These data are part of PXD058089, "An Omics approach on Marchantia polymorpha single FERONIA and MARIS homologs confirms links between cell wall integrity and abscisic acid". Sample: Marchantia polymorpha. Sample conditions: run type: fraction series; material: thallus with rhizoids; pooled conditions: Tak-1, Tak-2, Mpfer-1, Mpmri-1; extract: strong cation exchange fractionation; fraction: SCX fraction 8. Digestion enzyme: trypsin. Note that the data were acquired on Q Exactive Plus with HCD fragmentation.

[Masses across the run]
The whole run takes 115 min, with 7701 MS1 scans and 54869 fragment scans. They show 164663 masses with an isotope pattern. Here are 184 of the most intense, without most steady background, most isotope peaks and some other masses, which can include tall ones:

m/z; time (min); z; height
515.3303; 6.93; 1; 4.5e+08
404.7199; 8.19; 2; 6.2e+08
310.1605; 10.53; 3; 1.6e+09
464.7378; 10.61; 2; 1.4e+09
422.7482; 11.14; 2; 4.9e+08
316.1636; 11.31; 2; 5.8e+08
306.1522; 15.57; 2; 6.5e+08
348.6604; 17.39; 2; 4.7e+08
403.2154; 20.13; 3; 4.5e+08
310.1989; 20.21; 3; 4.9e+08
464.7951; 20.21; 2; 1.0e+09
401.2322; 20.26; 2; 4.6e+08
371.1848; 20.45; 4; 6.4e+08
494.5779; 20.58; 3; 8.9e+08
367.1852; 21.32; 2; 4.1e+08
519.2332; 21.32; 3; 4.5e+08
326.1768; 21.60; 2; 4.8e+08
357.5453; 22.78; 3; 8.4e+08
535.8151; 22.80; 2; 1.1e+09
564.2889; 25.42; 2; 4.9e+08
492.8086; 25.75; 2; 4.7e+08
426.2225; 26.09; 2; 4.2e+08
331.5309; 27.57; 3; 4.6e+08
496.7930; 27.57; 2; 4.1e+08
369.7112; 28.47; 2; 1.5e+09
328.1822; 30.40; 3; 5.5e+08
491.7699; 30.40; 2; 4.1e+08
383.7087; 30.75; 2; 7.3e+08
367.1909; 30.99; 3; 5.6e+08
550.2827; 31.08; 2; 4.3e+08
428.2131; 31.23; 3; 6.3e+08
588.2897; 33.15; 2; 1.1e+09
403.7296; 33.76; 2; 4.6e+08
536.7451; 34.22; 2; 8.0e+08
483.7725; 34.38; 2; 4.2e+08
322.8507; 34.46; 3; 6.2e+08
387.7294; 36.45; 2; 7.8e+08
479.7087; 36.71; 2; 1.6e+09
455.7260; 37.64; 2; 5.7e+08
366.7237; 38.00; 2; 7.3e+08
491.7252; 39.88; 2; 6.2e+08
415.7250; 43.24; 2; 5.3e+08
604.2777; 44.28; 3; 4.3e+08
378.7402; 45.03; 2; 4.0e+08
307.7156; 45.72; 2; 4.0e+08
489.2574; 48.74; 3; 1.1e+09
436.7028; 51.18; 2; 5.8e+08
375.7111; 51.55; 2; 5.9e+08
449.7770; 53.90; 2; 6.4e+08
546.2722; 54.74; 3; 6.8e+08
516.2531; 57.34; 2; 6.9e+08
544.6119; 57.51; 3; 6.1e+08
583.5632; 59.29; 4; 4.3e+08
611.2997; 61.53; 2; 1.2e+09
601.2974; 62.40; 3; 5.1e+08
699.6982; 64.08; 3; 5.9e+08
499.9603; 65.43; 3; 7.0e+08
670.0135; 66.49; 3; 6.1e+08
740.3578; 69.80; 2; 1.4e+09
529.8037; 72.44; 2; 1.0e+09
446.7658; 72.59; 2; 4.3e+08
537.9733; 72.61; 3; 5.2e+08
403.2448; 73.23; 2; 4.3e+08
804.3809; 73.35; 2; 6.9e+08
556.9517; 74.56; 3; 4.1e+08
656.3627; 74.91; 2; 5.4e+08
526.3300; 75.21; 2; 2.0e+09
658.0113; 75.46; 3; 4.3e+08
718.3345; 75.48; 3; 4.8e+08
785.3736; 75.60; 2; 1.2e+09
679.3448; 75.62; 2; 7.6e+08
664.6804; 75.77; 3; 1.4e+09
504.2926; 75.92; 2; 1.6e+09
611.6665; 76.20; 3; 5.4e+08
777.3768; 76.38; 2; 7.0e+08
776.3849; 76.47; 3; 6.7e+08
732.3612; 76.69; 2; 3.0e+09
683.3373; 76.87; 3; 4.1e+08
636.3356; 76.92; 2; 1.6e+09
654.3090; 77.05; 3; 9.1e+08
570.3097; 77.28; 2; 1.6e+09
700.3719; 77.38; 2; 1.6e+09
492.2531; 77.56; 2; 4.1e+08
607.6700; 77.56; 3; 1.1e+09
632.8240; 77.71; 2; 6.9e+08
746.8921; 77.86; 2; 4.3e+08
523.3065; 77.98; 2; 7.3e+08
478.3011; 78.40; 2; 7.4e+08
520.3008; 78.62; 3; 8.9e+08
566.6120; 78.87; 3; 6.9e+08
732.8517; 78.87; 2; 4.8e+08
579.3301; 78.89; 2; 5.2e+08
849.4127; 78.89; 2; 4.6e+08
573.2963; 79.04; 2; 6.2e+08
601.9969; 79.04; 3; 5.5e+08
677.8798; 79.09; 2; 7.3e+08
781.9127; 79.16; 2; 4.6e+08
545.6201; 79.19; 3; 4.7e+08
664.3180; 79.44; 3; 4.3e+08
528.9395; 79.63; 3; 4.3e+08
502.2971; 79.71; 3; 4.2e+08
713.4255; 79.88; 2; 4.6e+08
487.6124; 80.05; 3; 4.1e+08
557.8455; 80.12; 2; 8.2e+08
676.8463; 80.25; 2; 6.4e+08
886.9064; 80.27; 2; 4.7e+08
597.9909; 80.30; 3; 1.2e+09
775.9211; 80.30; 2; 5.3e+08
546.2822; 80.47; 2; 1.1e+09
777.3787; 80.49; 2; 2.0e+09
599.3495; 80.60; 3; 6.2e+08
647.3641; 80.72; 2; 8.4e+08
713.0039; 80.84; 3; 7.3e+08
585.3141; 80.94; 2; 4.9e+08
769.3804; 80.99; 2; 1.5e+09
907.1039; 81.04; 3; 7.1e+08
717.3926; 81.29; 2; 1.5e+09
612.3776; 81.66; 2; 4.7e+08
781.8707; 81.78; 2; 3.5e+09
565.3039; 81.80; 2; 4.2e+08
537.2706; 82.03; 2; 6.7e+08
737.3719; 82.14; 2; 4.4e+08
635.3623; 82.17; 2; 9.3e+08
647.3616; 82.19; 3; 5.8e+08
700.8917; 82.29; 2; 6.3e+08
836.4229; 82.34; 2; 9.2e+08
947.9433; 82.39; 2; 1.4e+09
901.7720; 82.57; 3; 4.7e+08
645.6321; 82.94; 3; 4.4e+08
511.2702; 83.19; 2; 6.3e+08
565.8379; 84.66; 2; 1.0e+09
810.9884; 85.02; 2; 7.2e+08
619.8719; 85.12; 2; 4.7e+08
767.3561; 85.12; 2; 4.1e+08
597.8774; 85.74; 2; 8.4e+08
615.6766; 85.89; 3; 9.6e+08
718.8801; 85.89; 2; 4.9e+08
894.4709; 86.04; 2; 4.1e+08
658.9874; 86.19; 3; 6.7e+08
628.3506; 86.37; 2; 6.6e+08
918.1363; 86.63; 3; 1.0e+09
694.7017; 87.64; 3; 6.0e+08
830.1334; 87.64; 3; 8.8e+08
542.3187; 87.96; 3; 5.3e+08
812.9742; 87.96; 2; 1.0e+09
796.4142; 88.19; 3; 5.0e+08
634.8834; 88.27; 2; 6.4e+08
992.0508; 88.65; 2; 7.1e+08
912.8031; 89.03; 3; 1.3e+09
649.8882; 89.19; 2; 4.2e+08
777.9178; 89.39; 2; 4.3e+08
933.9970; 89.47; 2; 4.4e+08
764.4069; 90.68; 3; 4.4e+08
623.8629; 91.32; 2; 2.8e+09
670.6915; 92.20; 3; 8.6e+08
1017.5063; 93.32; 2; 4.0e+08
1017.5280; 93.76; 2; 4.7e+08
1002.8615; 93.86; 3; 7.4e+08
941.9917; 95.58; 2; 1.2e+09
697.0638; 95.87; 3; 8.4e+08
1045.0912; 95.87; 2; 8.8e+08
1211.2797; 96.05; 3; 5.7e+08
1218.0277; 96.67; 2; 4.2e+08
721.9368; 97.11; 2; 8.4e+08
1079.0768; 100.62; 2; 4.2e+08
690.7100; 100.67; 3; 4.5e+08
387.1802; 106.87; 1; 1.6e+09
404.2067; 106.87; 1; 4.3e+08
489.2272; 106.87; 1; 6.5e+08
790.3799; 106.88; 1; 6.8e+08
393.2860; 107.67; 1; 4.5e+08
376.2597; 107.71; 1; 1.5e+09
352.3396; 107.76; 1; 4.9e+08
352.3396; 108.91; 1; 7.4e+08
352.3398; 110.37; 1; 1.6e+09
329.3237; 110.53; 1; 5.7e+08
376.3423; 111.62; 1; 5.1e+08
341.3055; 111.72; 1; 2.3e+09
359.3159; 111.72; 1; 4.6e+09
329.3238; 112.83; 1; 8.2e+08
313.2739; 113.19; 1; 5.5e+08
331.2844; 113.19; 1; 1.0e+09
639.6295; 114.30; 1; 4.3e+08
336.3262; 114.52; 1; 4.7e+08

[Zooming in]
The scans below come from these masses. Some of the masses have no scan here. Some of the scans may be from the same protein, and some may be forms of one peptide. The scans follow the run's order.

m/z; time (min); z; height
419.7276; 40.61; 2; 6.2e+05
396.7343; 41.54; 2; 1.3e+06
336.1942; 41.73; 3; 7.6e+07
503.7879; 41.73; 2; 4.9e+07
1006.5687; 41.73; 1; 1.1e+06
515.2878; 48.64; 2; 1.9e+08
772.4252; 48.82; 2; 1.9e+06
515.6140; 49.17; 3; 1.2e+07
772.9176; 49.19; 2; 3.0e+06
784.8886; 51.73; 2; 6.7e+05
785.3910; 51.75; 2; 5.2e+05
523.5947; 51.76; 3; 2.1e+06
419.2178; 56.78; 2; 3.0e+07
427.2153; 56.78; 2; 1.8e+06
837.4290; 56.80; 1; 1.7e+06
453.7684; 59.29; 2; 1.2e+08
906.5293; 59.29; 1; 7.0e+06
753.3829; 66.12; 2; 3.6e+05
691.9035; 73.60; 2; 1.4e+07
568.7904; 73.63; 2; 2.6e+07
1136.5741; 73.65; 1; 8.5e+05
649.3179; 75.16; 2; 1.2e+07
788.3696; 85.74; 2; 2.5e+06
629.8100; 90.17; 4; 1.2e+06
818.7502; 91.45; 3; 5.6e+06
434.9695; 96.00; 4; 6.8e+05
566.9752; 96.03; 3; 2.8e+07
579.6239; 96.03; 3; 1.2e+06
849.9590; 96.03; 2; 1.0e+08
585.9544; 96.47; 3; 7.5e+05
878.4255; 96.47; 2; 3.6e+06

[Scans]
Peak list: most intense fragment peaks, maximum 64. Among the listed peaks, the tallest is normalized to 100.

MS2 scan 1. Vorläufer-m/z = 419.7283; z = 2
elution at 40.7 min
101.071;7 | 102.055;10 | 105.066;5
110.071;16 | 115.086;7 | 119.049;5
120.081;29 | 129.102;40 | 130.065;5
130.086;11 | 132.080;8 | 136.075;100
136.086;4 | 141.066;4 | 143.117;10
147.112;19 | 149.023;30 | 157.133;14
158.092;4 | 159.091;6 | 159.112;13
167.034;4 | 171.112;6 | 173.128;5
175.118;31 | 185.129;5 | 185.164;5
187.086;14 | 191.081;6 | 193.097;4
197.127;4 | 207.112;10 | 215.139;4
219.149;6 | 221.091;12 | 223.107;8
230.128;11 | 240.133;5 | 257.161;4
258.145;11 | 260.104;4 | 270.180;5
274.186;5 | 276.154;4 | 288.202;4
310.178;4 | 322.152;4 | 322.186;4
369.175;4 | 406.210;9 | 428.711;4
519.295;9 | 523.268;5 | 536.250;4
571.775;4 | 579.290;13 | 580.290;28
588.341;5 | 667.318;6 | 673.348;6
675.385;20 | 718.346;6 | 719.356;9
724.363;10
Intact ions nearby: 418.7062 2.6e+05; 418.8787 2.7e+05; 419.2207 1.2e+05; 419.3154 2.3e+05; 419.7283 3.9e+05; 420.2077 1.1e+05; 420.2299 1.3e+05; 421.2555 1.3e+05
Possible identities:
- YGVLMQK, 99%
Explained peaks: imm(Q) = 101.071, y1-H2O = 129.102, y1-NH3 = 130.086, imm(Y) = 136.075, y1 = 147.112, a2 = 193.097, b2 = 221.091, y2-H2O = 257.161, y2-NH3 = 258.145, int GVL = 270.180, y3 = 406.210, y4 = 519.295, y6 = 675.385

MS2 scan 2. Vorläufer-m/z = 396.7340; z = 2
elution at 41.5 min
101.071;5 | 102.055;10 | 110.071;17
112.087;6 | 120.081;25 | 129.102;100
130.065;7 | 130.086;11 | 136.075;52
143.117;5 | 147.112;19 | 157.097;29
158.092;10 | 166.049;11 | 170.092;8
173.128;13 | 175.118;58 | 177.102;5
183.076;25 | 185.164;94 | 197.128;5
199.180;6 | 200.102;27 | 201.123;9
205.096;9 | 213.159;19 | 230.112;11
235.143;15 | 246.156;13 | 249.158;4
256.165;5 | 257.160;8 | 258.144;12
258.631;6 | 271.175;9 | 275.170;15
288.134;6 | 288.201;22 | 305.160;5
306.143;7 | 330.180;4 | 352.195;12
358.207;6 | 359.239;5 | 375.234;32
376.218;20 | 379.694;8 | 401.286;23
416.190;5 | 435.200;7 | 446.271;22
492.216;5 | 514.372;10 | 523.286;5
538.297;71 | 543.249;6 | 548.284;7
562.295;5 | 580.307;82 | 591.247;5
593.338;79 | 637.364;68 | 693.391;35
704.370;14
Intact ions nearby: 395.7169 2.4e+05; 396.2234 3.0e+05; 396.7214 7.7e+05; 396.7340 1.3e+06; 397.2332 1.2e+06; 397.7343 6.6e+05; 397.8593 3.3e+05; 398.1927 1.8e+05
Possible identities:
- VLGFTQK, 99%
Explained peaks: imm(Q) = 101.071, imm(F) = 120.081, y1-H2O = 129.102, y1-NH3 = 130.086, y1 = 147.112, a2 = 185.164, b2 = 213.159, y2-H2O = 257.160, y2-NH3 = 258.144, y2 = 275.170, int GFT-H2O = 288.134, int GFT = 306.143, y3-H2O = 358.207, y3 = 376.218, y4 = 523.286, y5-H2O = 562.295, y5 = 580.307, y6 = 693.391

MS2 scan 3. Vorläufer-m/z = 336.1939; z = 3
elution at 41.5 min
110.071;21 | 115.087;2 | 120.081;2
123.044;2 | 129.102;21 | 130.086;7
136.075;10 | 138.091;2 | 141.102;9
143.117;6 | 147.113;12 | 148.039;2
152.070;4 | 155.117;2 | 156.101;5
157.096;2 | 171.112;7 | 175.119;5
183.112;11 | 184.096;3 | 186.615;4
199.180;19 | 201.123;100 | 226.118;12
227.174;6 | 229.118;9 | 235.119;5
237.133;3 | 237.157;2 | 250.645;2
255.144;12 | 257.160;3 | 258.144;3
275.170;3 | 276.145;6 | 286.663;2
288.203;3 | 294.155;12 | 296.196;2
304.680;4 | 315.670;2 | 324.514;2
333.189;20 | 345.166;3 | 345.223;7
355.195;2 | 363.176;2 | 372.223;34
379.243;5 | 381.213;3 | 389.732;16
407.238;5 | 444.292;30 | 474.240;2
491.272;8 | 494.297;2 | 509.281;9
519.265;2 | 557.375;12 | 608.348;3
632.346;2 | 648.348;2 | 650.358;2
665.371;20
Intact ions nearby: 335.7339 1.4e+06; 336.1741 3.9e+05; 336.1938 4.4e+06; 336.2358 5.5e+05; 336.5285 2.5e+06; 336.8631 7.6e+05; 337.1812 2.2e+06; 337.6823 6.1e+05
Possible identities:
- DLLGVHPQK, 99%
Explained peaks: imm(H) = 110.071, y1-H2O = 129.102, y1-NH3 = 130.086, y2^2 = 138.091, int LG-CO = 143.117, y1 = 147.113, int GV = 157.096, int LG = 171.112, y3^2 = 186.615, int LL-CO = 199.180, a2 = 201.123, int PQ = 226.118, int LL = 227.174, b2 = 229.118, int HP = 235.119, int VH = 237.133, y4^2 = 255.144, y2-H2O = 257.160, y2-NH3 = 258.144, y2 = 275.170, int GVH = 294.155, y5^2 = 304.680, y6^2 = 333.189, y3-NH3 = 355.195, int HPQ = 363.176, y3 = 372.223, b4-H2O = 381.213, y7^2 = 389.732, int LGVH = 407.238, y4-H2O = 491.272, y4 = 509.281, y5 = 608.348, y6-NH3 = 648.348, y6 = 665.371

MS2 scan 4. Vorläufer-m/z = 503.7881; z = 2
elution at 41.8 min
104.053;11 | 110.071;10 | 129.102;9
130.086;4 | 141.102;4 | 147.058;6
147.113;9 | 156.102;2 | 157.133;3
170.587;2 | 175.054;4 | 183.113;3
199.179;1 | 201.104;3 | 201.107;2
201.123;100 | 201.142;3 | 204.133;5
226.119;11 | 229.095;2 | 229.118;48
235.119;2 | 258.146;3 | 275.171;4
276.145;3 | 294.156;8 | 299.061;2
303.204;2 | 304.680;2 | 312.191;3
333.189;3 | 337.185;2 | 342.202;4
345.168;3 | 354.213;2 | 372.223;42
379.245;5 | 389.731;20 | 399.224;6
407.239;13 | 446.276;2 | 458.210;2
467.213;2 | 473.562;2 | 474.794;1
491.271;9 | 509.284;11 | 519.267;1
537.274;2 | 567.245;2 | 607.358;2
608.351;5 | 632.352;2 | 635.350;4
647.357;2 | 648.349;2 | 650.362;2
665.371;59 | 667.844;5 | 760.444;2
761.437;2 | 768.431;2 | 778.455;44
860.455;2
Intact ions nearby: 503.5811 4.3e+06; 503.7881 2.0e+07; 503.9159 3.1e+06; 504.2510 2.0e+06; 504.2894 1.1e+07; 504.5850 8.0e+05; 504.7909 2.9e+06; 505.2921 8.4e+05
The same neutral mass as scan 3, at another charge and at about the same time. Shared peaks include that scan's y2, y3, y4, y5, y5^2, y6, y6^2 and y7^2.
Possible identities:
- DLLGVHPQK, 99%
Explained peaks: imm(H) = 110.071, y1-H2O = 129.102, y1-NH3 = 130.086, y1 = 147.113, a2 = 201.123, int PQ = 226.119, b2 = 229.118, int HP = 235.119, y2-NH3 = 258.146, y2 = 275.171, int GVH = 294.156, y5^2 = 304.680, y6^2 = 333.189, b3 = 342.202, y3-H2O = 354.213, y3 = 372.223, y7^2 = 389.731, b4 = 399.224, int LGVH = 407.239, y8^2 = 446.276, y4-H2O = 491.271, y4 = 509.284, a6 = 607.358, y5 = 608.351, b6 = 635.350, y6-NH3 = 648.349, y6 = 665.371, y7 = 778.455, b8 = 860.455

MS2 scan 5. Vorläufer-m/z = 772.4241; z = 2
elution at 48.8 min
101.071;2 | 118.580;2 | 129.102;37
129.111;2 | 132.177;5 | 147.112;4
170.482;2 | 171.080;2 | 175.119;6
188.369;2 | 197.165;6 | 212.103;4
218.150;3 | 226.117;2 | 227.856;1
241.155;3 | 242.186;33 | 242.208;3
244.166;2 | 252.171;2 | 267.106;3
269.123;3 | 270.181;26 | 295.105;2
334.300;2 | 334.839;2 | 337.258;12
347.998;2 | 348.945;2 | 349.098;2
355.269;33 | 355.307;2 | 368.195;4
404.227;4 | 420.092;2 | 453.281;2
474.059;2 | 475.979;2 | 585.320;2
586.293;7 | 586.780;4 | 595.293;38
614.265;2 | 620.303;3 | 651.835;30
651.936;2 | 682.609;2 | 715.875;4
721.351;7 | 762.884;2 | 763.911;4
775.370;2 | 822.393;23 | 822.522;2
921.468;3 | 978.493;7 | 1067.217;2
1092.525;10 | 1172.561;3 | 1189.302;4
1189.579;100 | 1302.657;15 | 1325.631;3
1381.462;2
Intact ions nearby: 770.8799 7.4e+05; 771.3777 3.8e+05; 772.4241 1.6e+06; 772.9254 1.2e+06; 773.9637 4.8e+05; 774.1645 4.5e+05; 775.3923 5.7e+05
Possible identities:
- LKLPNGVTTSEQTR, 99%
Explained peaks: imm(Q) = 101.071, y1 = 175.119, int PN = 212.103, b2 = 242.186, int PNG = 269.123, b3-H2O = 337.258, b3 = 355.269, int PNGV = 368.195, y3 = 404.227, int KLPN = 453.281, y11-H2O^2 = 586.293, y11-NH3^2 = 586.780, y11^2 = 595.293, y5 = 620.303, y12^2 = 651.835, y13^2 = 715.875, y6 = 721.351, p-NH3^2 = 763.911, y7 = 822.393, y8 = 921.468, y9 = 978.493, y10 = 1092.525, y11-NH3 = 1172.561, y11 = 1189.579, y12 = 1302.657

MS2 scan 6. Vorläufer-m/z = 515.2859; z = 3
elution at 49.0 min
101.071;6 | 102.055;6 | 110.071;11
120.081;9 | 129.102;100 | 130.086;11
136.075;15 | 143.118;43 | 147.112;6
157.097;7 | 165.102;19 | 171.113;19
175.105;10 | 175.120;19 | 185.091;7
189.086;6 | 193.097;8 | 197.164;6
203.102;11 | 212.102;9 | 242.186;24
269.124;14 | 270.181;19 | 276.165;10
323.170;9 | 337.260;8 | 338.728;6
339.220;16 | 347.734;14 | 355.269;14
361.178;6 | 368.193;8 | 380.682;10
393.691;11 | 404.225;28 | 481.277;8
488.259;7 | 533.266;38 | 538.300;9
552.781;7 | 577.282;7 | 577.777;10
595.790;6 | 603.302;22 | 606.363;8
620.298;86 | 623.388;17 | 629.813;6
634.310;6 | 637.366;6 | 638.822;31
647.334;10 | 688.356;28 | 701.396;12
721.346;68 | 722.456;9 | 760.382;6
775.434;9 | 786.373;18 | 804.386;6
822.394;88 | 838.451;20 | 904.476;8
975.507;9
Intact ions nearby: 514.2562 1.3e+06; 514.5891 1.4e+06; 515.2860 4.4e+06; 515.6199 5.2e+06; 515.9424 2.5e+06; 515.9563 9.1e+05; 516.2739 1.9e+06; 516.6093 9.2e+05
The same neutral mass as scan 5, at another charge and at about the same time. Shared peaks include scan 5's b2, b3, y1, y3, y5, y6 and y7.
Possible identities:
- LKLPNGVTTSEQTR, 99%
Explained peaks: imm(Q) = 101.071, imm(E) = 102.055, y1 = 175.120, b2 = 242.186, int PNG = 269.124, y2 = 276.165, b3-H2O = 337.260, b3 = 355.269, y6^2 = 361.178, int PNGV = 368.193, y3 = 404.225, y4 = 533.266, b6-NH3 = 606.363, y5 = 620.298, b6 = 623.388, y6 = 721.346, b7 = 722.456, y7-H2O = 804.386, y7 = 822.394

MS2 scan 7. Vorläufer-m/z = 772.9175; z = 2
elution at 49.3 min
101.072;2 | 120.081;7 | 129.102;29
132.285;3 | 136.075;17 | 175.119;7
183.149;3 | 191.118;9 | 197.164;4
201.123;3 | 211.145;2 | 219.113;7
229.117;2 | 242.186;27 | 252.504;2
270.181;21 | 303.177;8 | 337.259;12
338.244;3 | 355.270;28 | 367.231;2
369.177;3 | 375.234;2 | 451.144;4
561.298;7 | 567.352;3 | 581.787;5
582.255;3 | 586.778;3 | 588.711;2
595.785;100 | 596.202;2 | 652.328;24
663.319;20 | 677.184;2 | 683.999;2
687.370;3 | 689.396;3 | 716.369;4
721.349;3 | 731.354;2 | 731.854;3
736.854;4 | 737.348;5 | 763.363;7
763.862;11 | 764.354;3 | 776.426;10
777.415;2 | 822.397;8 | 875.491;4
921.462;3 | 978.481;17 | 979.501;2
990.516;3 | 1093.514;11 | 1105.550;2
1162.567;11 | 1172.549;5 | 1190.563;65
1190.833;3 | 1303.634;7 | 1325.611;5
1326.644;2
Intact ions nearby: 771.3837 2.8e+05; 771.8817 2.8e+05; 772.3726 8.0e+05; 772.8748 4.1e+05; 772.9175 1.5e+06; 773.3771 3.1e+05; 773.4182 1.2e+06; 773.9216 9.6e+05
Against scan 6, this peptide measures about 0.98 Da heavier. Shared peaks include that scan's b2, b3, y1, y6 and y7.
Possible identities:
- LKLPN[+0.9840]GVTTSEQTR, 99%
Explained peaks: imm(Q) = 101.072, y1 = 175.119, int LP-CO = 183.149, int VT = 201.123, int LP = 211.145, b2 = 242.186, b3-H2O = 337.259, b3-NH3 = 338.244, b3 = 355.270, int PN[+0.9840]GV = 369.177, b5 = 567.352, y11-H2O^2 = 586.778, y11^2 = 595.785, y12^2 = 652.328, y13^2 = 716.369, y6 = 721.349, y7 = 822.397, y8 = 921.462, y9 = 978.481, y10 = 1093.514, y11-H2O = 1172.549, y11 = 1190.563, y12 = 1303.634

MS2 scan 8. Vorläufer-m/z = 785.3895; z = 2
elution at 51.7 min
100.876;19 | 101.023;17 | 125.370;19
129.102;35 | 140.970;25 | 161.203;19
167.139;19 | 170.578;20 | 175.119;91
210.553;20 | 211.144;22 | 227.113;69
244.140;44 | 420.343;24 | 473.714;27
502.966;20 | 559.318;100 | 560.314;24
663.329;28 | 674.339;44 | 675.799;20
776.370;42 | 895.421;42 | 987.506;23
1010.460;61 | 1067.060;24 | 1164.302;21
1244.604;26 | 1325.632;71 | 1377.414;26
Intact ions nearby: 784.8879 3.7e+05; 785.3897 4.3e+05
Possible identities:
- SRPIYYDDAAIER with an M+1 precursor, 80%
- something unlisted, 20%
Explained peaks: y1 = 175.119, int PI = 211.144, b2-NH3 = 227.113, b2 = 244.140, y5 = 559.318, y11^2 = 663.329, y6 = 674.339, p-NH3^2 = 776.370, b7 = 895.421, b8 = 1010.460, y11 = 1325.632

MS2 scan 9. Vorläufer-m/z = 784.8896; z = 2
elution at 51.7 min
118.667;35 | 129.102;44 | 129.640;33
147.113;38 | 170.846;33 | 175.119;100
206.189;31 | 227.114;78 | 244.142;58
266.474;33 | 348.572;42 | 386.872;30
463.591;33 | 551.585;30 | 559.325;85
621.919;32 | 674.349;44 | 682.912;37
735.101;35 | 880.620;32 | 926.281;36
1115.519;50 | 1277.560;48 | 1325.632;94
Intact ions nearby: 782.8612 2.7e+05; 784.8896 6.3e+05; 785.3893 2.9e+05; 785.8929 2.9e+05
Possible identities:
- SRPIYYDDAAIER, 90%
Explained peaks: y1 = 175.119, b2-NH3 = 227.114, b2 = 244.142, y5 = 559.325, y6 = 674.349, y9 = 1115.519, y11 = 1325.632

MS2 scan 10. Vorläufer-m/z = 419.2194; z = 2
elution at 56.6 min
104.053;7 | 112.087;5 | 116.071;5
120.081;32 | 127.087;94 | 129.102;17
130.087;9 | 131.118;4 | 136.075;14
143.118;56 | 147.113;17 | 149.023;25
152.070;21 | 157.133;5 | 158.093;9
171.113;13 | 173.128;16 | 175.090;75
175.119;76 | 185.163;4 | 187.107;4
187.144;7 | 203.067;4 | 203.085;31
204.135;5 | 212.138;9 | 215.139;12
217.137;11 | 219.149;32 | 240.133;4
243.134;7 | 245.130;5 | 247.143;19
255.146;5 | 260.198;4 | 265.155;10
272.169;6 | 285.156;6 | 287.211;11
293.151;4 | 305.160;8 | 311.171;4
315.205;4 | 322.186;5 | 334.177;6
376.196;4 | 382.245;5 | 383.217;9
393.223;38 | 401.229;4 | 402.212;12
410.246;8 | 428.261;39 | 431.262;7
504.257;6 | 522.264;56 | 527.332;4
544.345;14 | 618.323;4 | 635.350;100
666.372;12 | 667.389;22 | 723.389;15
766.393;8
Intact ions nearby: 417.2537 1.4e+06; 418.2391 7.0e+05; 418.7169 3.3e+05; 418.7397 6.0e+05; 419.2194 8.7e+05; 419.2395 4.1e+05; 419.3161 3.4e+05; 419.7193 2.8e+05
Possible identities:
- AMLEAFR, 99%
Explained peaks: imm(M) = 104.053, imm(R-NH3) = 112.087, imm(F) = 120.081, y1-NH3 = 158.093, a2 = 175.090, y1 = 175.119, b2 = 203.085, int LE-CO = 215.139, int ML-CO = 217.137, int LE = 243.134, int ML = 245.130, y2-NH3 = 305.160, y2 = 322.186, y3-NH3 = 376.196, y3 = 393.223, y4-H2O = 504.257, y4 = 522.264, y5-NH3 = 618.323, y5 = 635.350, y6 = 766.393

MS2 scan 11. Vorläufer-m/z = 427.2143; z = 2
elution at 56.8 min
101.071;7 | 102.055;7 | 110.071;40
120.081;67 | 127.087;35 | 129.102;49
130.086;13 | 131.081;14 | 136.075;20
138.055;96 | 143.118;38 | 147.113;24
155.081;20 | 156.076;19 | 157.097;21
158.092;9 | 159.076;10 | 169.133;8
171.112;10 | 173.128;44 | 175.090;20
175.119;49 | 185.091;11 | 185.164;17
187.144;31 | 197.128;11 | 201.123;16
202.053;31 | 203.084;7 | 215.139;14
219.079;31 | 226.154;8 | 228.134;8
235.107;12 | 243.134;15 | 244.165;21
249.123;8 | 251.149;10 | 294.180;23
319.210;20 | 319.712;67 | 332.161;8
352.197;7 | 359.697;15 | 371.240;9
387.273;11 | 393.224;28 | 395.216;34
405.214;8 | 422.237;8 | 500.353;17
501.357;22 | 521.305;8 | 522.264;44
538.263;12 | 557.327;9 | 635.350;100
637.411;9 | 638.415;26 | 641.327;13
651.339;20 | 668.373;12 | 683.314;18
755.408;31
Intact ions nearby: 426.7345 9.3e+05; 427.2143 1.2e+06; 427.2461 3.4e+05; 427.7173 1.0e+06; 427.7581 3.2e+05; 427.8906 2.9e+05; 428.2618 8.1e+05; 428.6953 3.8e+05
Relative to scan 10, the neutral mass is about 15.99 Da heavier. Shared peaks include that scan's y1, y3, y4 and y5. Shifted by that mass: that scan's b2 to 219.079.
Possible identities:
- AM[+15.9949]LEAFR, 95%
Explained peaks: imm(E) = 102.055, imm(F) = 120.081, b2-CH4SO = 155.081, y1-NH3 = 158.092, y1 = 175.119, b2 = 219.079, b3 = 332.161, y3 = 393.224, p-CH4SO^2 = 395.216, y4 = 522.264, y5 = 635.350

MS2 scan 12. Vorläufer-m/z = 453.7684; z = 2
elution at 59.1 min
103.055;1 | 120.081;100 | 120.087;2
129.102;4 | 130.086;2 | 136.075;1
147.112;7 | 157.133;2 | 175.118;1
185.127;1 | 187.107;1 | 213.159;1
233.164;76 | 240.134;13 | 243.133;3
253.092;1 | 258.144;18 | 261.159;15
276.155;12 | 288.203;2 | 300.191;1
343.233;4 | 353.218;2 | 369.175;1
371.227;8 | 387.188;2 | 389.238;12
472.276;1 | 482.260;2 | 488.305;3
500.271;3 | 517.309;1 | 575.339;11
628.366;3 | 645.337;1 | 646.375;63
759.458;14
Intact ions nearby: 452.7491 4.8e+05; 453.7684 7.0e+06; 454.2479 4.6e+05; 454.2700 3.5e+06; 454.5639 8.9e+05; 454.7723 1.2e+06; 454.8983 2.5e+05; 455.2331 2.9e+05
Possible identities:
- FLASVIEK, 99%
Explained peaks: imm(F) = 120.081, y1-H2O = 129.102, y1-NH3 = 130.086, y1 = 147.112, int LA-CO = 157.133, int LA = 185.127, int SV = 187.107, int VI = 213.159, a2 = 233.164, int IE = 243.133, y2-H2O = 258.144, b2 = 261.159, y2 = 276.155, int SVI = 300.191, y3-H2O = 371.227, y3 = 389.238, y4 = 488.305, y5 = 575.339, y6-H2O = 628.366, y6 = 646.375, y7 = 759.458

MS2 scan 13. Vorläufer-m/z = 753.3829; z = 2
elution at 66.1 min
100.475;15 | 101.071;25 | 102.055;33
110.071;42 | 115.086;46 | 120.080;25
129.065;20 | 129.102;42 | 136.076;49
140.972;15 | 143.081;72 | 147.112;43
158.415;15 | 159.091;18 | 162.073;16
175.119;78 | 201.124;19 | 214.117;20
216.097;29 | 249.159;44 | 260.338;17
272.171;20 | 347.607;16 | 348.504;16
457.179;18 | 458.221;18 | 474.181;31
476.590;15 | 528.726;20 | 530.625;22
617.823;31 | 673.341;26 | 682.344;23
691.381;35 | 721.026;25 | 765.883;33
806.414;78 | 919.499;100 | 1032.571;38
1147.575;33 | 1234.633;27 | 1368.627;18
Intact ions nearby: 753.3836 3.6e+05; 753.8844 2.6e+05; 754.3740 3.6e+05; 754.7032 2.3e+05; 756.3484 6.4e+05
Possible identities:
- AAESDLLDTTWKR, 99%
Explained peaks: imm(E) = 102.055, a2 = 115.086, b2 = 143.081, imm(W) = 159.091, y1 = 175.119, b5 = 474.181, y10^2 = 617.823, y11-H2O^2 = 673.341, y11^2 = 682.344, y5 = 691.381, y6 = 806.414, y7 = 919.499, y8 = 1032.571, y10 = 1234.633

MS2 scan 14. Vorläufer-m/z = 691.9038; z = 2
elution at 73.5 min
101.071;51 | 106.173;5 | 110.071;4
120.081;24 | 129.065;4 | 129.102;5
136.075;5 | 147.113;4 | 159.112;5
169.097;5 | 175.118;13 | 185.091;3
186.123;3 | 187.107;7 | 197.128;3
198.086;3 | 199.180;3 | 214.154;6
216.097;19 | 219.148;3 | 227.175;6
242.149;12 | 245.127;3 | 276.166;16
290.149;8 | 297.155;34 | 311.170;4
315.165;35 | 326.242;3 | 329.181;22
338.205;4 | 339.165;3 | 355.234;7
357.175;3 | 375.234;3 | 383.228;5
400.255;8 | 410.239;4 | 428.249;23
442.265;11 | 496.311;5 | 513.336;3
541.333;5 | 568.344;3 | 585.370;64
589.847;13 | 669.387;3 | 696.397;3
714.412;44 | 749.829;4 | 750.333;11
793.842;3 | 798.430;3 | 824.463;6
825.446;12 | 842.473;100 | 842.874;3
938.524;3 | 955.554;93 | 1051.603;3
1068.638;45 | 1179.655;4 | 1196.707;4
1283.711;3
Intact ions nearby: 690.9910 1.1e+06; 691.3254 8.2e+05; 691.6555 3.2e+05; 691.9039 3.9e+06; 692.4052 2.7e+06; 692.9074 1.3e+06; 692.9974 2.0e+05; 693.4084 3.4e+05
Possible identities:
- VSQLLQEPLVTR, 99%
Explained peaks: imm(Q) = 101.071, a2 = 159.112, b2-H2O = 169.097, y1 = 175.118, b2 = 187.107, int SQ-H2O = 198.086, int LL-CO = 199.180, int QL-CO = 214.154, int SQ = 216.097, int LL = 227.175, int QL = 242.149, y2 = 276.166, b3-H2O = 297.155, int SQL-H2O = 311.170, b3 = 315.165, int SQL = 329.181, int QLL = 355.234, y3 = 375.234, a4 = 400.255, b4-H2O = 410.239, b4 = 428.249, int SQLL = 442.265, a5 = 513.336, b5 = 541.333, y5-NH3 = 568.344, y5 = 585.370, y10-H2O^2 = 589.847, b6 = 669.387, y6-H2O = 696.397, y6 = 714.412, b7 = 798.430, y7-H2O = 824.463, y7-NH3 = 825.446, y7 = 842.473, y8-NH3 = 938.524, y8 = 955.554, y9-NH3 = 1051.603, y9 = 1068.638, y10 = 1196.707

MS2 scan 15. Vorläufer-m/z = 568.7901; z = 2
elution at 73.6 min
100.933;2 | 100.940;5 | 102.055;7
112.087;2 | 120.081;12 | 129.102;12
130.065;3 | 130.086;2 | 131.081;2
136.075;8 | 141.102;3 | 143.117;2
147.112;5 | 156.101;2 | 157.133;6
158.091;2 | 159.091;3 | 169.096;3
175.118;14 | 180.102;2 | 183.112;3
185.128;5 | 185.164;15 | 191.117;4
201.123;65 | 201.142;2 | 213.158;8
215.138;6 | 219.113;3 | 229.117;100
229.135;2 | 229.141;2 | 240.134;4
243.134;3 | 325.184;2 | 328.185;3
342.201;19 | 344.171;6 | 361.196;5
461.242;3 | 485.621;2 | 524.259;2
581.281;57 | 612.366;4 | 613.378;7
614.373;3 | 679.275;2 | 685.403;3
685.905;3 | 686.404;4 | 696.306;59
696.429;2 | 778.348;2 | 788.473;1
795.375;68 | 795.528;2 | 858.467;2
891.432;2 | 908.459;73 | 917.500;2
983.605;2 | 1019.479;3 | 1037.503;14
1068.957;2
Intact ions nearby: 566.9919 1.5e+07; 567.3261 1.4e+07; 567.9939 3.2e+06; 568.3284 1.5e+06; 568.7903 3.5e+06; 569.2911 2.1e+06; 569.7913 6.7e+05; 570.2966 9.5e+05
Possible identities:
- VEIVDGYWR, 99%
Explained peaks: imm(E) = 102.055, imm(R-NH3) = 112.087, imm(Y) = 136.075, y1-NH3 = 158.091, imm(W) = 159.091, y1 = 175.118, int IV-CO = 185.164, a2 = 201.123, int IV = 213.158, int EI-CO = 215.138, b2 = 229.117, int EI = 243.134, int IVD = 328.185, b3 = 342.201, y2-NH3 = 344.171, y2 = 361.196, y3 = 524.259, y4 = 581.281, y5-NH3 = 679.275, y5 = 696.306, y6-NH3 = 778.348, y6 = 795.375, y7-NH3 = 891.432, y7 = 908.459, y8 = 1037.503

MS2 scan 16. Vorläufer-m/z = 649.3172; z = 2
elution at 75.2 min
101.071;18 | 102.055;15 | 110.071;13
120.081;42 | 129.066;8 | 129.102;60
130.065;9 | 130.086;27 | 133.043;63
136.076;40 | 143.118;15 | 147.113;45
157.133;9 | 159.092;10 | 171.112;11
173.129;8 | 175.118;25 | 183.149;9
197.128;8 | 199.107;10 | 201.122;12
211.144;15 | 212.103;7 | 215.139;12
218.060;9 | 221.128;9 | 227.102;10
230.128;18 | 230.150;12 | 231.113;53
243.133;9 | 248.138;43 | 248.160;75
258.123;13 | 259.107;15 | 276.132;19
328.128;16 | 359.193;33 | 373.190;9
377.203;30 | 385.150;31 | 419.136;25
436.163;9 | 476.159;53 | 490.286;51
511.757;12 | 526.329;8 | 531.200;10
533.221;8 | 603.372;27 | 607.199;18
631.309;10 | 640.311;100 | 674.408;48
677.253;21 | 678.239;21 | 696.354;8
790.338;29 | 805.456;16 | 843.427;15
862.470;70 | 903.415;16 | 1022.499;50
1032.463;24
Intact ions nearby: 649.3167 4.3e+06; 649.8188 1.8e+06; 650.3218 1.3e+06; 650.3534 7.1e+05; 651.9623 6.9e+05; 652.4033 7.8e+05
Possible identities:
- QFC[+57.0215]GMAIIETK, 99%
Explained peaks: a1 = 101.071, imm(E) = 102.055, imm(F) = 120.081, y1-H2O = 129.102, y1-NH3 = 130.086, imm(C(cam)) = 133.043, y1 = 147.113, int IE-CO = 215.139, int C[+57.0215]G = 218.060, y2-H2O = 230.150, int IE = 243.133, a2 = 248.138, y2 = 248.160, b2-H2O = 258.123, b2-NH3 = 259.107, b2 = 276.132, y3-H2O = 359.193, int GMAI = 373.190, y3 = 377.203, b3-NH3 = 419.136, b3 = 436.163, b4-NH3 = 476.159, y4 = 490.286, y9^2 = 511.757, y5 = 603.372, b5-NH3 = 607.199, p-H2O^2 = 640.311, y6 = 674.408, b6-H2O = 677.253, b6-NH3 = 678.239, b7-H2O = 790.338, y7 = 805.456, y8 = 862.470, b8-H2O = 903.415, y9 = 1022.499, b9-H2O = 1032.463

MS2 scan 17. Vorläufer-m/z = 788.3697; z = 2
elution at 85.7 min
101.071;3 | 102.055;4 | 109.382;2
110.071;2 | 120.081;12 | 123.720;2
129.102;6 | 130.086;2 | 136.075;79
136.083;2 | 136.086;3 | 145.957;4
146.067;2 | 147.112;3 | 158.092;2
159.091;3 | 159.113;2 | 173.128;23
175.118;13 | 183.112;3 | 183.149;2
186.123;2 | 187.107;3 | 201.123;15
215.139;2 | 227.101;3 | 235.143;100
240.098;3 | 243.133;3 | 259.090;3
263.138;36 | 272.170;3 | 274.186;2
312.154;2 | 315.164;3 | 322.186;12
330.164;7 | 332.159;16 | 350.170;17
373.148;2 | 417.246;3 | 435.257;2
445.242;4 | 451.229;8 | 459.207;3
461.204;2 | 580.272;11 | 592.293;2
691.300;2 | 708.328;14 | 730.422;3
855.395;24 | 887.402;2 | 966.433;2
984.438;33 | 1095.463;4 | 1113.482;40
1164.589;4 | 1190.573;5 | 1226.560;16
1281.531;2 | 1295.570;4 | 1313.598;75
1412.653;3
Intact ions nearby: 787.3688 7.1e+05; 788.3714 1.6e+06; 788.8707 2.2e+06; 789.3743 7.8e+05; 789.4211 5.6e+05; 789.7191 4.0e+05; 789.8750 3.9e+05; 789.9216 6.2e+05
Possible identities:
- YVSLEEFQEEFR, 99%
Explained peaks: imm(Q) = 101.071, imm(E) = 102.055, imm(F) = 120.081, imm(Y) = 136.075, y1-NH3 = 158.092, int VS-CO = 159.113, int SL-CO = 173.128, y1 = 175.118, int SL-H2O = 183.112, int VS = 187.107, int SL = 201.123, int LE-CO = 215.139, a2 = 235.143, int LE = 243.133, int EE = 259.090, b2 = 263.138, int SLE-H2O = 312.154, y2 = 322.186, int SLE = 330.164, b3-H2O = 332.159, b3 = 350.170, b4-H2O = 445.242, y3 = 451.229, int SLEE = 459.207, y4 = 580.272, b5 = 592.293, y5-NH3 = 691.300, y5 = 708.328, y6 = 855.395, y7-H2O = 966.433, y7 = 984.438, y8-H2O = 1095.463, y8 = 1113.482, y9 = 1226.560, y10 = 1313.598, y11 = 1412.653

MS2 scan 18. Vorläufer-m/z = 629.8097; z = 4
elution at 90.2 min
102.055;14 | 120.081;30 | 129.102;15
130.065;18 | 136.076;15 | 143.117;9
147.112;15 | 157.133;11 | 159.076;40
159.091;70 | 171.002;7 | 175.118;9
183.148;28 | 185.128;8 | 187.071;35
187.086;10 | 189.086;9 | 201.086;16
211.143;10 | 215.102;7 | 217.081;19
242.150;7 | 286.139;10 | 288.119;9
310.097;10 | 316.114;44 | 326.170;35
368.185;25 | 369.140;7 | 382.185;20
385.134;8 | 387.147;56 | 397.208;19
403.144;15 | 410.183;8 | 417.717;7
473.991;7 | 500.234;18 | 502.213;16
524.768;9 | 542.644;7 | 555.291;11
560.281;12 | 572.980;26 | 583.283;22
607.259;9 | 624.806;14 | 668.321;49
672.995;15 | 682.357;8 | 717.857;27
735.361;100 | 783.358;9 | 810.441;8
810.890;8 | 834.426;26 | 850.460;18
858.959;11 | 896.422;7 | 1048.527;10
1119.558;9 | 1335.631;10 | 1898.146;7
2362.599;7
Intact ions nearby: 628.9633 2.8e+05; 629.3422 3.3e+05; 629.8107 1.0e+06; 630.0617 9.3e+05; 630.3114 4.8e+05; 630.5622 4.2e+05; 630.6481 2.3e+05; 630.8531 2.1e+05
Possible identities:
- DAEAIPLDAWVSEADVVPLC[+57.0215]KAM[+15.9949], 70%
- DAEAIPLDAWVSEADVVP[+15.9949]LC[+57.0215]KAM, 25%
Explained peaks for the first candidate: imm(E) = 102.055, int AI-CO = 157.133, a2 = 159.076, imm(W) = 159.091, int AI = 185.128, b2 = 187.071, int AE = 201.086, int DV = 215.102, int SE = 217.081, int ADV = 286.139, a3 = 288.119, b3 = 316.114, int PLD = 326.170, y6^2 = 368.185, b4-H2O = 369.140, b4 = 387.147, int PLDA = 397.208, y7^2 = 417.717, b5 = 500.234, y9^2 = 524.768, y10^2 = 560.281, y11^2 = 624.806, y12^2 = 668.321, int PLDAWV = 682.357, y13^2 = 717.857, y6 = 735.361, y14^2 = 810.890, y7 = 834.426, b9 = 896.422, y9 = 1048.527, y10 = 1119.558, y12 = 1335.631

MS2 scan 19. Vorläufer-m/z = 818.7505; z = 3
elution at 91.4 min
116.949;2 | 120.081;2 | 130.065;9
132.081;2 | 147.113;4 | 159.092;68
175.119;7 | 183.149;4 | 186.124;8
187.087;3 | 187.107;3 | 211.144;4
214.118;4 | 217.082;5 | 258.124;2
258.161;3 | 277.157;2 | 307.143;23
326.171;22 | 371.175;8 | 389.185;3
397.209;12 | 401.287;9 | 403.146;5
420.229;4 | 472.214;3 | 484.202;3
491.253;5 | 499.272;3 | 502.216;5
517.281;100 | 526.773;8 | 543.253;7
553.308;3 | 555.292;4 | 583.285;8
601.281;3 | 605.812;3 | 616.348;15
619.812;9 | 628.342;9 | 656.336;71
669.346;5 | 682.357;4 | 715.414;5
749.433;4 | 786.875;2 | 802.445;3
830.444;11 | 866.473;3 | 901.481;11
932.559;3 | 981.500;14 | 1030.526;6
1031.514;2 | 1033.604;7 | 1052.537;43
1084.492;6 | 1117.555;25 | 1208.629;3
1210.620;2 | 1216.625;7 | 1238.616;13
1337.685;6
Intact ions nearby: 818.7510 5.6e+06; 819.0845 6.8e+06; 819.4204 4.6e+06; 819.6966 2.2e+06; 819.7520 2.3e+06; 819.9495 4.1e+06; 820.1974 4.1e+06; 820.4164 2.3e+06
Possible identities:
- RDAEAIPLDAWVSEADVVPLC[+57.0215]K, 99%
Explained peaks: y1 = 147.113, imm(W) = 159.092, int IP-CO = 183.149, int VS = 187.107, int IP = 211.144, int SE = 217.082, int AW = 258.124, y2 = 307.143, int PLD = 326.171, int PLC[+57.0215] = 371.175, int PLDA = 397.209, int SEAD = 403.146, y3 = 420.229, b4 = 472.214, b9^2 = 491.253, y4-H2O = 499.272, y4 = 517.281, b10^2 = 526.773, b5 = 543.253, int PLDAW = 583.285, y5 = 616.348, b11^2 = 619.812, a6 = 628.342, b6 = 656.336, b12^2 = 669.346, int PLDAWV = 682.357, y6 = 715.414, y7 = 830.444, b8 = 866.473, y8 = 901.481, b9 = 981.500, y9 = 1030.526, b10 = 1052.537, y10 = 1117.555, a11 = 1210.620, y11 = 1216.625, b11 = 1238.616, b12 = 1337.685

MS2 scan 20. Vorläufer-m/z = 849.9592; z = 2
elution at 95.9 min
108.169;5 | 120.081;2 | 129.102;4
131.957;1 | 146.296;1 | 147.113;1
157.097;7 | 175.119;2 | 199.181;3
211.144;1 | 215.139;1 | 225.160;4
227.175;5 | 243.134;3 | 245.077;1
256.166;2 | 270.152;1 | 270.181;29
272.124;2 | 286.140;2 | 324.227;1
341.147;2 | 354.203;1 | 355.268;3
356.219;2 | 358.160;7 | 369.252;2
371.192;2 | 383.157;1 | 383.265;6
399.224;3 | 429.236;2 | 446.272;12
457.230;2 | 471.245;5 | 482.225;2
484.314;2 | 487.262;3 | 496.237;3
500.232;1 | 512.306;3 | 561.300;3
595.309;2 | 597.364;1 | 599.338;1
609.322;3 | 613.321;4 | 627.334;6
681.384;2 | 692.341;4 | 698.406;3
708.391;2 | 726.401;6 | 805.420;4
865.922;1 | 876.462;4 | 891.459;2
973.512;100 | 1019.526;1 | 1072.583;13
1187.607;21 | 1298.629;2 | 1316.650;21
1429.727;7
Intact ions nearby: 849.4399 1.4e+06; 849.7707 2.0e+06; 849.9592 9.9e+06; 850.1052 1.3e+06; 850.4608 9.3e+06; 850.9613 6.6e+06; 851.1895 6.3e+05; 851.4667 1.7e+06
Possible identities:
- GVLLEDVPALMDGLTR, 99%
Explained peaks: a2 = 129.102, b2 = 157.097, y1 = 175.119, int LL-CO = 199.181, int LT = 215.139, int LL = 227.175, int LE = 243.134, int ED = 245.077, b3 = 270.181, int DGL = 286.140, a4 = 355.268, int LLE = 356.219, int LED = 358.160, b4 = 383.265, y4 = 446.272, int LEDV = 457.230, int LLED = 471.245, a5 = 484.314, y9^2 = 487.262, b5 = 512.306, y5 = 561.300, a6 = 599.338, b6-H2O = 609.322, b6 = 627.334, y6 = 692.341, a7 = 698.406, b7-H2O = 708.391, b7 = 726.401, y7 = 805.420, y8 = 876.462, y9 = 973.512, y10 = 1072.583, y11 = 1187.607, y12-H2O = 1298.629, y12 = 1316.650, y13 = 1429.727

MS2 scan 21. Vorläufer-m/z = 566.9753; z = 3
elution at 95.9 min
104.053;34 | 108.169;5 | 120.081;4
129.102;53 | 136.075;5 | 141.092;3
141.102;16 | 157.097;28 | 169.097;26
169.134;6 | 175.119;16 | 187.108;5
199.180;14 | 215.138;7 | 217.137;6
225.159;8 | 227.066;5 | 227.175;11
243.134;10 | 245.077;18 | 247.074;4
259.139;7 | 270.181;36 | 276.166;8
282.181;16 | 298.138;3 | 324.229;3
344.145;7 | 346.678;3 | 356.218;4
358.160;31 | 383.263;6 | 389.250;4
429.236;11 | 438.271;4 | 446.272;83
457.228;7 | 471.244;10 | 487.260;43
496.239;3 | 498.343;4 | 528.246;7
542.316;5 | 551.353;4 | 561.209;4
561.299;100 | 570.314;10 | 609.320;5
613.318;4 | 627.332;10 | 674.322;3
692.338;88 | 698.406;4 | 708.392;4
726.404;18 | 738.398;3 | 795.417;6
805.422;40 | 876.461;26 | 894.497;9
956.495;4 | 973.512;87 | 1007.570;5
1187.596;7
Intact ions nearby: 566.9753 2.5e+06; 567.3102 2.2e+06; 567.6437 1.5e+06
Same neutral mass as scan 20, at another charge and at about the same time. Shared peaks include that scan's y1, y4, y5, y6, y7, y8, y9 and y9^2.
Possible identities:
- GVLLEDVPALMDGLTR, 99%
Explained peaks: imm(M) = 104.053, a2 = 129.102, int PA-CO = 141.102, b2 = 157.097, int PA = 169.097, y1 = 175.119, int LL-CO = 199.180, int LT = 215.138, int ED-H2O = 227.066, int LL = 227.175, int LE = 243.134, int ED = 245.077, int MD = 247.074, y2-NH3 = 259.139, b3 = 270.181, y2 = 276.166, int PAL = 282.181, int EDV = 344.145, int LLE = 356.218, int LED = 358.160, b4 = 383.263, y3 = 389.250, y4 = 446.272, int LEDV = 457.228, int LLED = 471.244, y9^2 = 487.260, int PALMD = 528.246, y5 = 561.299, b6-H2O = 609.320, b6 = 627.332, y6-H2O = 674.322, y6 = 692.338, a7 = 698.406, b7-H2O = 708.392, b7 = 726.404, y7 = 805.422, y8 = 876.461, b9 = 894.497, y9-NH3 = 956.495, y9 = 973.512, b10 = 1007.570

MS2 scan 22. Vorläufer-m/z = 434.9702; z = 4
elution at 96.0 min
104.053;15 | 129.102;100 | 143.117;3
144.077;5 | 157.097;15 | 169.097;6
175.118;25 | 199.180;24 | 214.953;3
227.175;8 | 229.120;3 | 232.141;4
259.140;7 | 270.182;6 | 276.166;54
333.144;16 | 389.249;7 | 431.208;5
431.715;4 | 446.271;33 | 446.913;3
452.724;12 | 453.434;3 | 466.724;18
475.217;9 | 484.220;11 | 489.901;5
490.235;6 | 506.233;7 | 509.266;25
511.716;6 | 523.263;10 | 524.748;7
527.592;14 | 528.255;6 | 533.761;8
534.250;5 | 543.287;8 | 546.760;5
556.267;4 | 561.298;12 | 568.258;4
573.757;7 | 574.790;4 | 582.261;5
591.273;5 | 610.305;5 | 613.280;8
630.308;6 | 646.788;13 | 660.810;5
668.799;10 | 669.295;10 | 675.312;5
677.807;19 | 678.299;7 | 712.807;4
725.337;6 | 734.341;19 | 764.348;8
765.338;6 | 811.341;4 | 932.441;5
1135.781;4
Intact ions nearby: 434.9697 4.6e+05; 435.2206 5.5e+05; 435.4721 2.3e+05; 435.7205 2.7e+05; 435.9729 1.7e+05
Compared with scan 21, the neutral mass is about 37.95 Da heavier. The peaks in common include scan 21's b2, b3, y1, y2, y3, y4 and y5. Moved by the same mass: that scan's b7 to 764.348, b9 to 932.441.
Possible identities:
- GVLLEDVPALMDGLTR + a calcium ion in place of two protons (+37.947 Da) (site open), 90%
Explained peaks: imm(M) = 104.053, a2 = 129.102, b2 = 157.097, int PA = 169.097, y1 = 175.118, int LL-CO = 199.180, int LL = 227.175, y2-NH3 = 259.140, b3 = 270.182, y2 = 276.166, y3 = 389.249, y4 = 446.271, y5-H2O = 543.287, y5 = 561.298, y11^2 = 613.280, y12-H2O^2 = 668.799, y12-H2O^2 isotope = 669.295, y6-NH3 = 675.312, y12^2 = 677.807, y13-H2O^2 = 725.337, y13^2 = 734.341, b7 = 764.348, b9 = 932.441

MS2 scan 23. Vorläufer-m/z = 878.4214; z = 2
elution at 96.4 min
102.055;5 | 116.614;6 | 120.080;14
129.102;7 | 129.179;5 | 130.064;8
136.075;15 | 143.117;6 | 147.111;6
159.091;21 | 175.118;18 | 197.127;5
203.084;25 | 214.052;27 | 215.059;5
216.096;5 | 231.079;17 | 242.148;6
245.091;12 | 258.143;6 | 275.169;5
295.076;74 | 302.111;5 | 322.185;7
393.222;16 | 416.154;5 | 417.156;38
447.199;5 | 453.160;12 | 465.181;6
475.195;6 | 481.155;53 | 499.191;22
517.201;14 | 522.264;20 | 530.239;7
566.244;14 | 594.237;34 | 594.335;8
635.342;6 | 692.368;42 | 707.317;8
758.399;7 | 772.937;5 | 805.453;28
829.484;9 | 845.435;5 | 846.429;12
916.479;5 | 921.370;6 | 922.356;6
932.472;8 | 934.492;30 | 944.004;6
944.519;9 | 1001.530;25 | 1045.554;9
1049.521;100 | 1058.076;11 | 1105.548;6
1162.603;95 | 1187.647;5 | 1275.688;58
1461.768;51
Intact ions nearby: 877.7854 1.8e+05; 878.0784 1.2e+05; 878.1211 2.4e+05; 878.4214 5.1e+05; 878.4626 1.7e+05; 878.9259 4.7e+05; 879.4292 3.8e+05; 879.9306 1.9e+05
Possible identities:
- M[+15.9949]M[+15.9949]WLIDELGIEAFR, 90%
Explained peaks: imm(E) = 102.055, imm(F) = 120.080, imm(W) = 159.091, y1 = 175.118, b2-CH4SO = 231.079, b2 = 295.076, y2 = 322.185, y3 = 393.222, b3-CH4SO = 417.156, a3 = 453.160, b3 = 481.155, y4 = 522.264, b4-CH4SO = 530.239, a4 = 566.244, b4 = 594.237, y5 = 635.342, y6 = 692.368, b5 = 707.317, y7 = 805.453, y8-H2O = 916.479, y8 = 934.492, y9 = 1049.521, y10 = 1162.603, y11 = 1275.688, y12 = 1461.768

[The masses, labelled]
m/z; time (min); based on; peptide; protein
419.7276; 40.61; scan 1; YGVLMQK; Uncharacterized protein (A0AAF6BLU1)
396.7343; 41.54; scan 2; VLGFTQK; Uncharacterized protein (A0AAF6BLU1)
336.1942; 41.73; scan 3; DLLGVHPQK; Ferredoxin--nitrite reductase, chloroplastic (A0AAF6B4F9)
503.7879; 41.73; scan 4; DLLGVHPQK; Ferredoxin--nitrite reductase, chloroplastic (A0AAF6B4F9)
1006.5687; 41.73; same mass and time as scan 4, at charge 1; DLLGVHPQK; Ferredoxin--nitrite reductase, chloroplastic (A0AAF6B4F9)
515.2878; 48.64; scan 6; LKLPNGVTTSEQTR; Ferredoxin--nitrite reductase, chloroplastic (A0AAF6B4F9)
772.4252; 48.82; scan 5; LKLPNGVTTSEQTR; Ferredoxin--nitrite reductase, chloroplastic (A0AAF6B4F9)
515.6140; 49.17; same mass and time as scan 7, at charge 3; LKLPN[+0.9840]GVTTSEQTR; Ferredoxin--nitrite reductase, chloroplastic (A0AAF6B4F9)
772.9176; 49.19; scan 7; LKLPN[+0.9840]GVTTSEQTR; Ferredoxin--nitrite reductase, chloroplastic (A0AAF6B4F9)
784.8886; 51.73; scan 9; SRPIYYDDAAIER; Uncharacterized protein (A0AAF6BLU1)
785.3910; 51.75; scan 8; SRPIYYDDAAIER with an M+1 precursor (uncertain); Uncharacterized protein (A0AAF6BLU1), if the peptide is right
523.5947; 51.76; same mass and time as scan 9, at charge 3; SRPIYYDDAAIER; Uncharacterized protein (A0AAF6BLU1)
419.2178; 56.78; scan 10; AMLEAFR; Ferredoxin--nitrite reductase, chloroplastic (A0AAF6B4F9)
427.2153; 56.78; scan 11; AM[+15.9949]LEAFR; Ferredoxin--nitrite reductase, chloroplastic (A0AAF6B4F9)
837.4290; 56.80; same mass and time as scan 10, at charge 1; AMLEAFR; Ferredoxin--nitrite reductase, chloroplastic (A0AAF6B4F9)
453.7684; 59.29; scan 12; FLASVIEK; Ferredoxin--nitrite reductase, chloroplastic (A0AAF6B4F9)
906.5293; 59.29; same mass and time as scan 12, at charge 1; FLASVIEK; Ferredoxin--nitrite reductase, chloroplastic (A0AAF6B4F9)
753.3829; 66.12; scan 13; AAESDLLDTTWKR; Ferredoxin--nitrite reductase, chloroplastic (A0AAF6B4F9)
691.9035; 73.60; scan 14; VSQLLQEPLVTR; Ferredoxin--nitrite reductase, chloroplastic (A0AAF6B4F9)
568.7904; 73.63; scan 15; VEIVDGYWR; Ferredoxin--nitrite reductase, chloroplastic (A0AAF6B4F9)
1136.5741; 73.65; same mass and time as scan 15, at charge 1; VEIVDGYWR; Ferredoxin--nitrite reductase, chloroplastic (A0AAF6B4F9)
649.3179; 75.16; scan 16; QFC[+57.0215]GMAIIETK; Ferredoxin--nitrite reductase, chloroplastic (A0AAF6B4F9)
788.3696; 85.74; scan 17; YVSLEEFQEEFR; Uncharacterized protein (A0AAF6BLU1)
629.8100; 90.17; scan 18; DAEAIPLDAWVSEADVVPLC[+57.0215]KAM[+15.9949] (site uncertain); Ferredoxin--nitrite reductase, chloroplastic (A0AAF6B4F9)
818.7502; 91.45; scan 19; RDAEAIPLDAWVSEADVVPLC[+57.0215]K; Ferredoxin--nitrite reductase, chloroplastic (A0AAF6B4F9)
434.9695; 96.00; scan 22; GVLLEDVPALMDGLTR with a calcium ion in place of two protons (+37.947 Da); the site is not settled; Ferredoxin--nitrite reductase, chloroplastic (A0AAF6B4F9)
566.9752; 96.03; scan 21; GVLLEDVPALMDGLTR; Ferredoxin--nitrite reductase, chloroplastic (A0AAF6B4F9)
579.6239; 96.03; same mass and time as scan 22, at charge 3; GVLLEDVPALMDGLTR plus a calcium ion in place of two protons (+37.947 Da), site not determined; Ferredoxin--nitrite reductase, chloroplastic (A0AAF6B4F9)
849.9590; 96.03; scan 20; GVLLEDVPALMDGLTR; Ferredoxin--nitrite reductase, chloroplastic (A0AAF6B4F9)
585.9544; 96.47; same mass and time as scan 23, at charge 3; M[+15.9949]M[+15.9949]WLIDELGIEAFR; Ferredoxin--nitrite reductase, chloroplastic (A0AAF6B4F9)
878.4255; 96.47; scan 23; M[+15.9949]M[+15.9949]WLIDELGIEAFR; Ferredoxin--nitrite reductase, chloroplastic (A0AAF6B4F9)

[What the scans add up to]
- Scans 1, 2, 9 and 17: 4 peptides of Uncharacterized protein (Mp_5g24460, A0AAF6BLU1). These scans cover residues 268-274, 522-533, 819-831 and 1000-1006 of its 1469 residues. Scan 8 may belong here too.
- Scans 3, 4, 5, 6, 7, 10, 11, 12, 13, 14, 15, 16, 18, 19, 20, 21, 22 and 23: 12 peptides of Ferredoxin--nitrite reductase, chloroplastic (Mp_3g24720, A0AAF6B4F9). These scans cover residues 89-97, 172-193, 212-227, 331-359, 372-385, 400-412, 414-422, 476-487 and 506-516 of its 618 residues.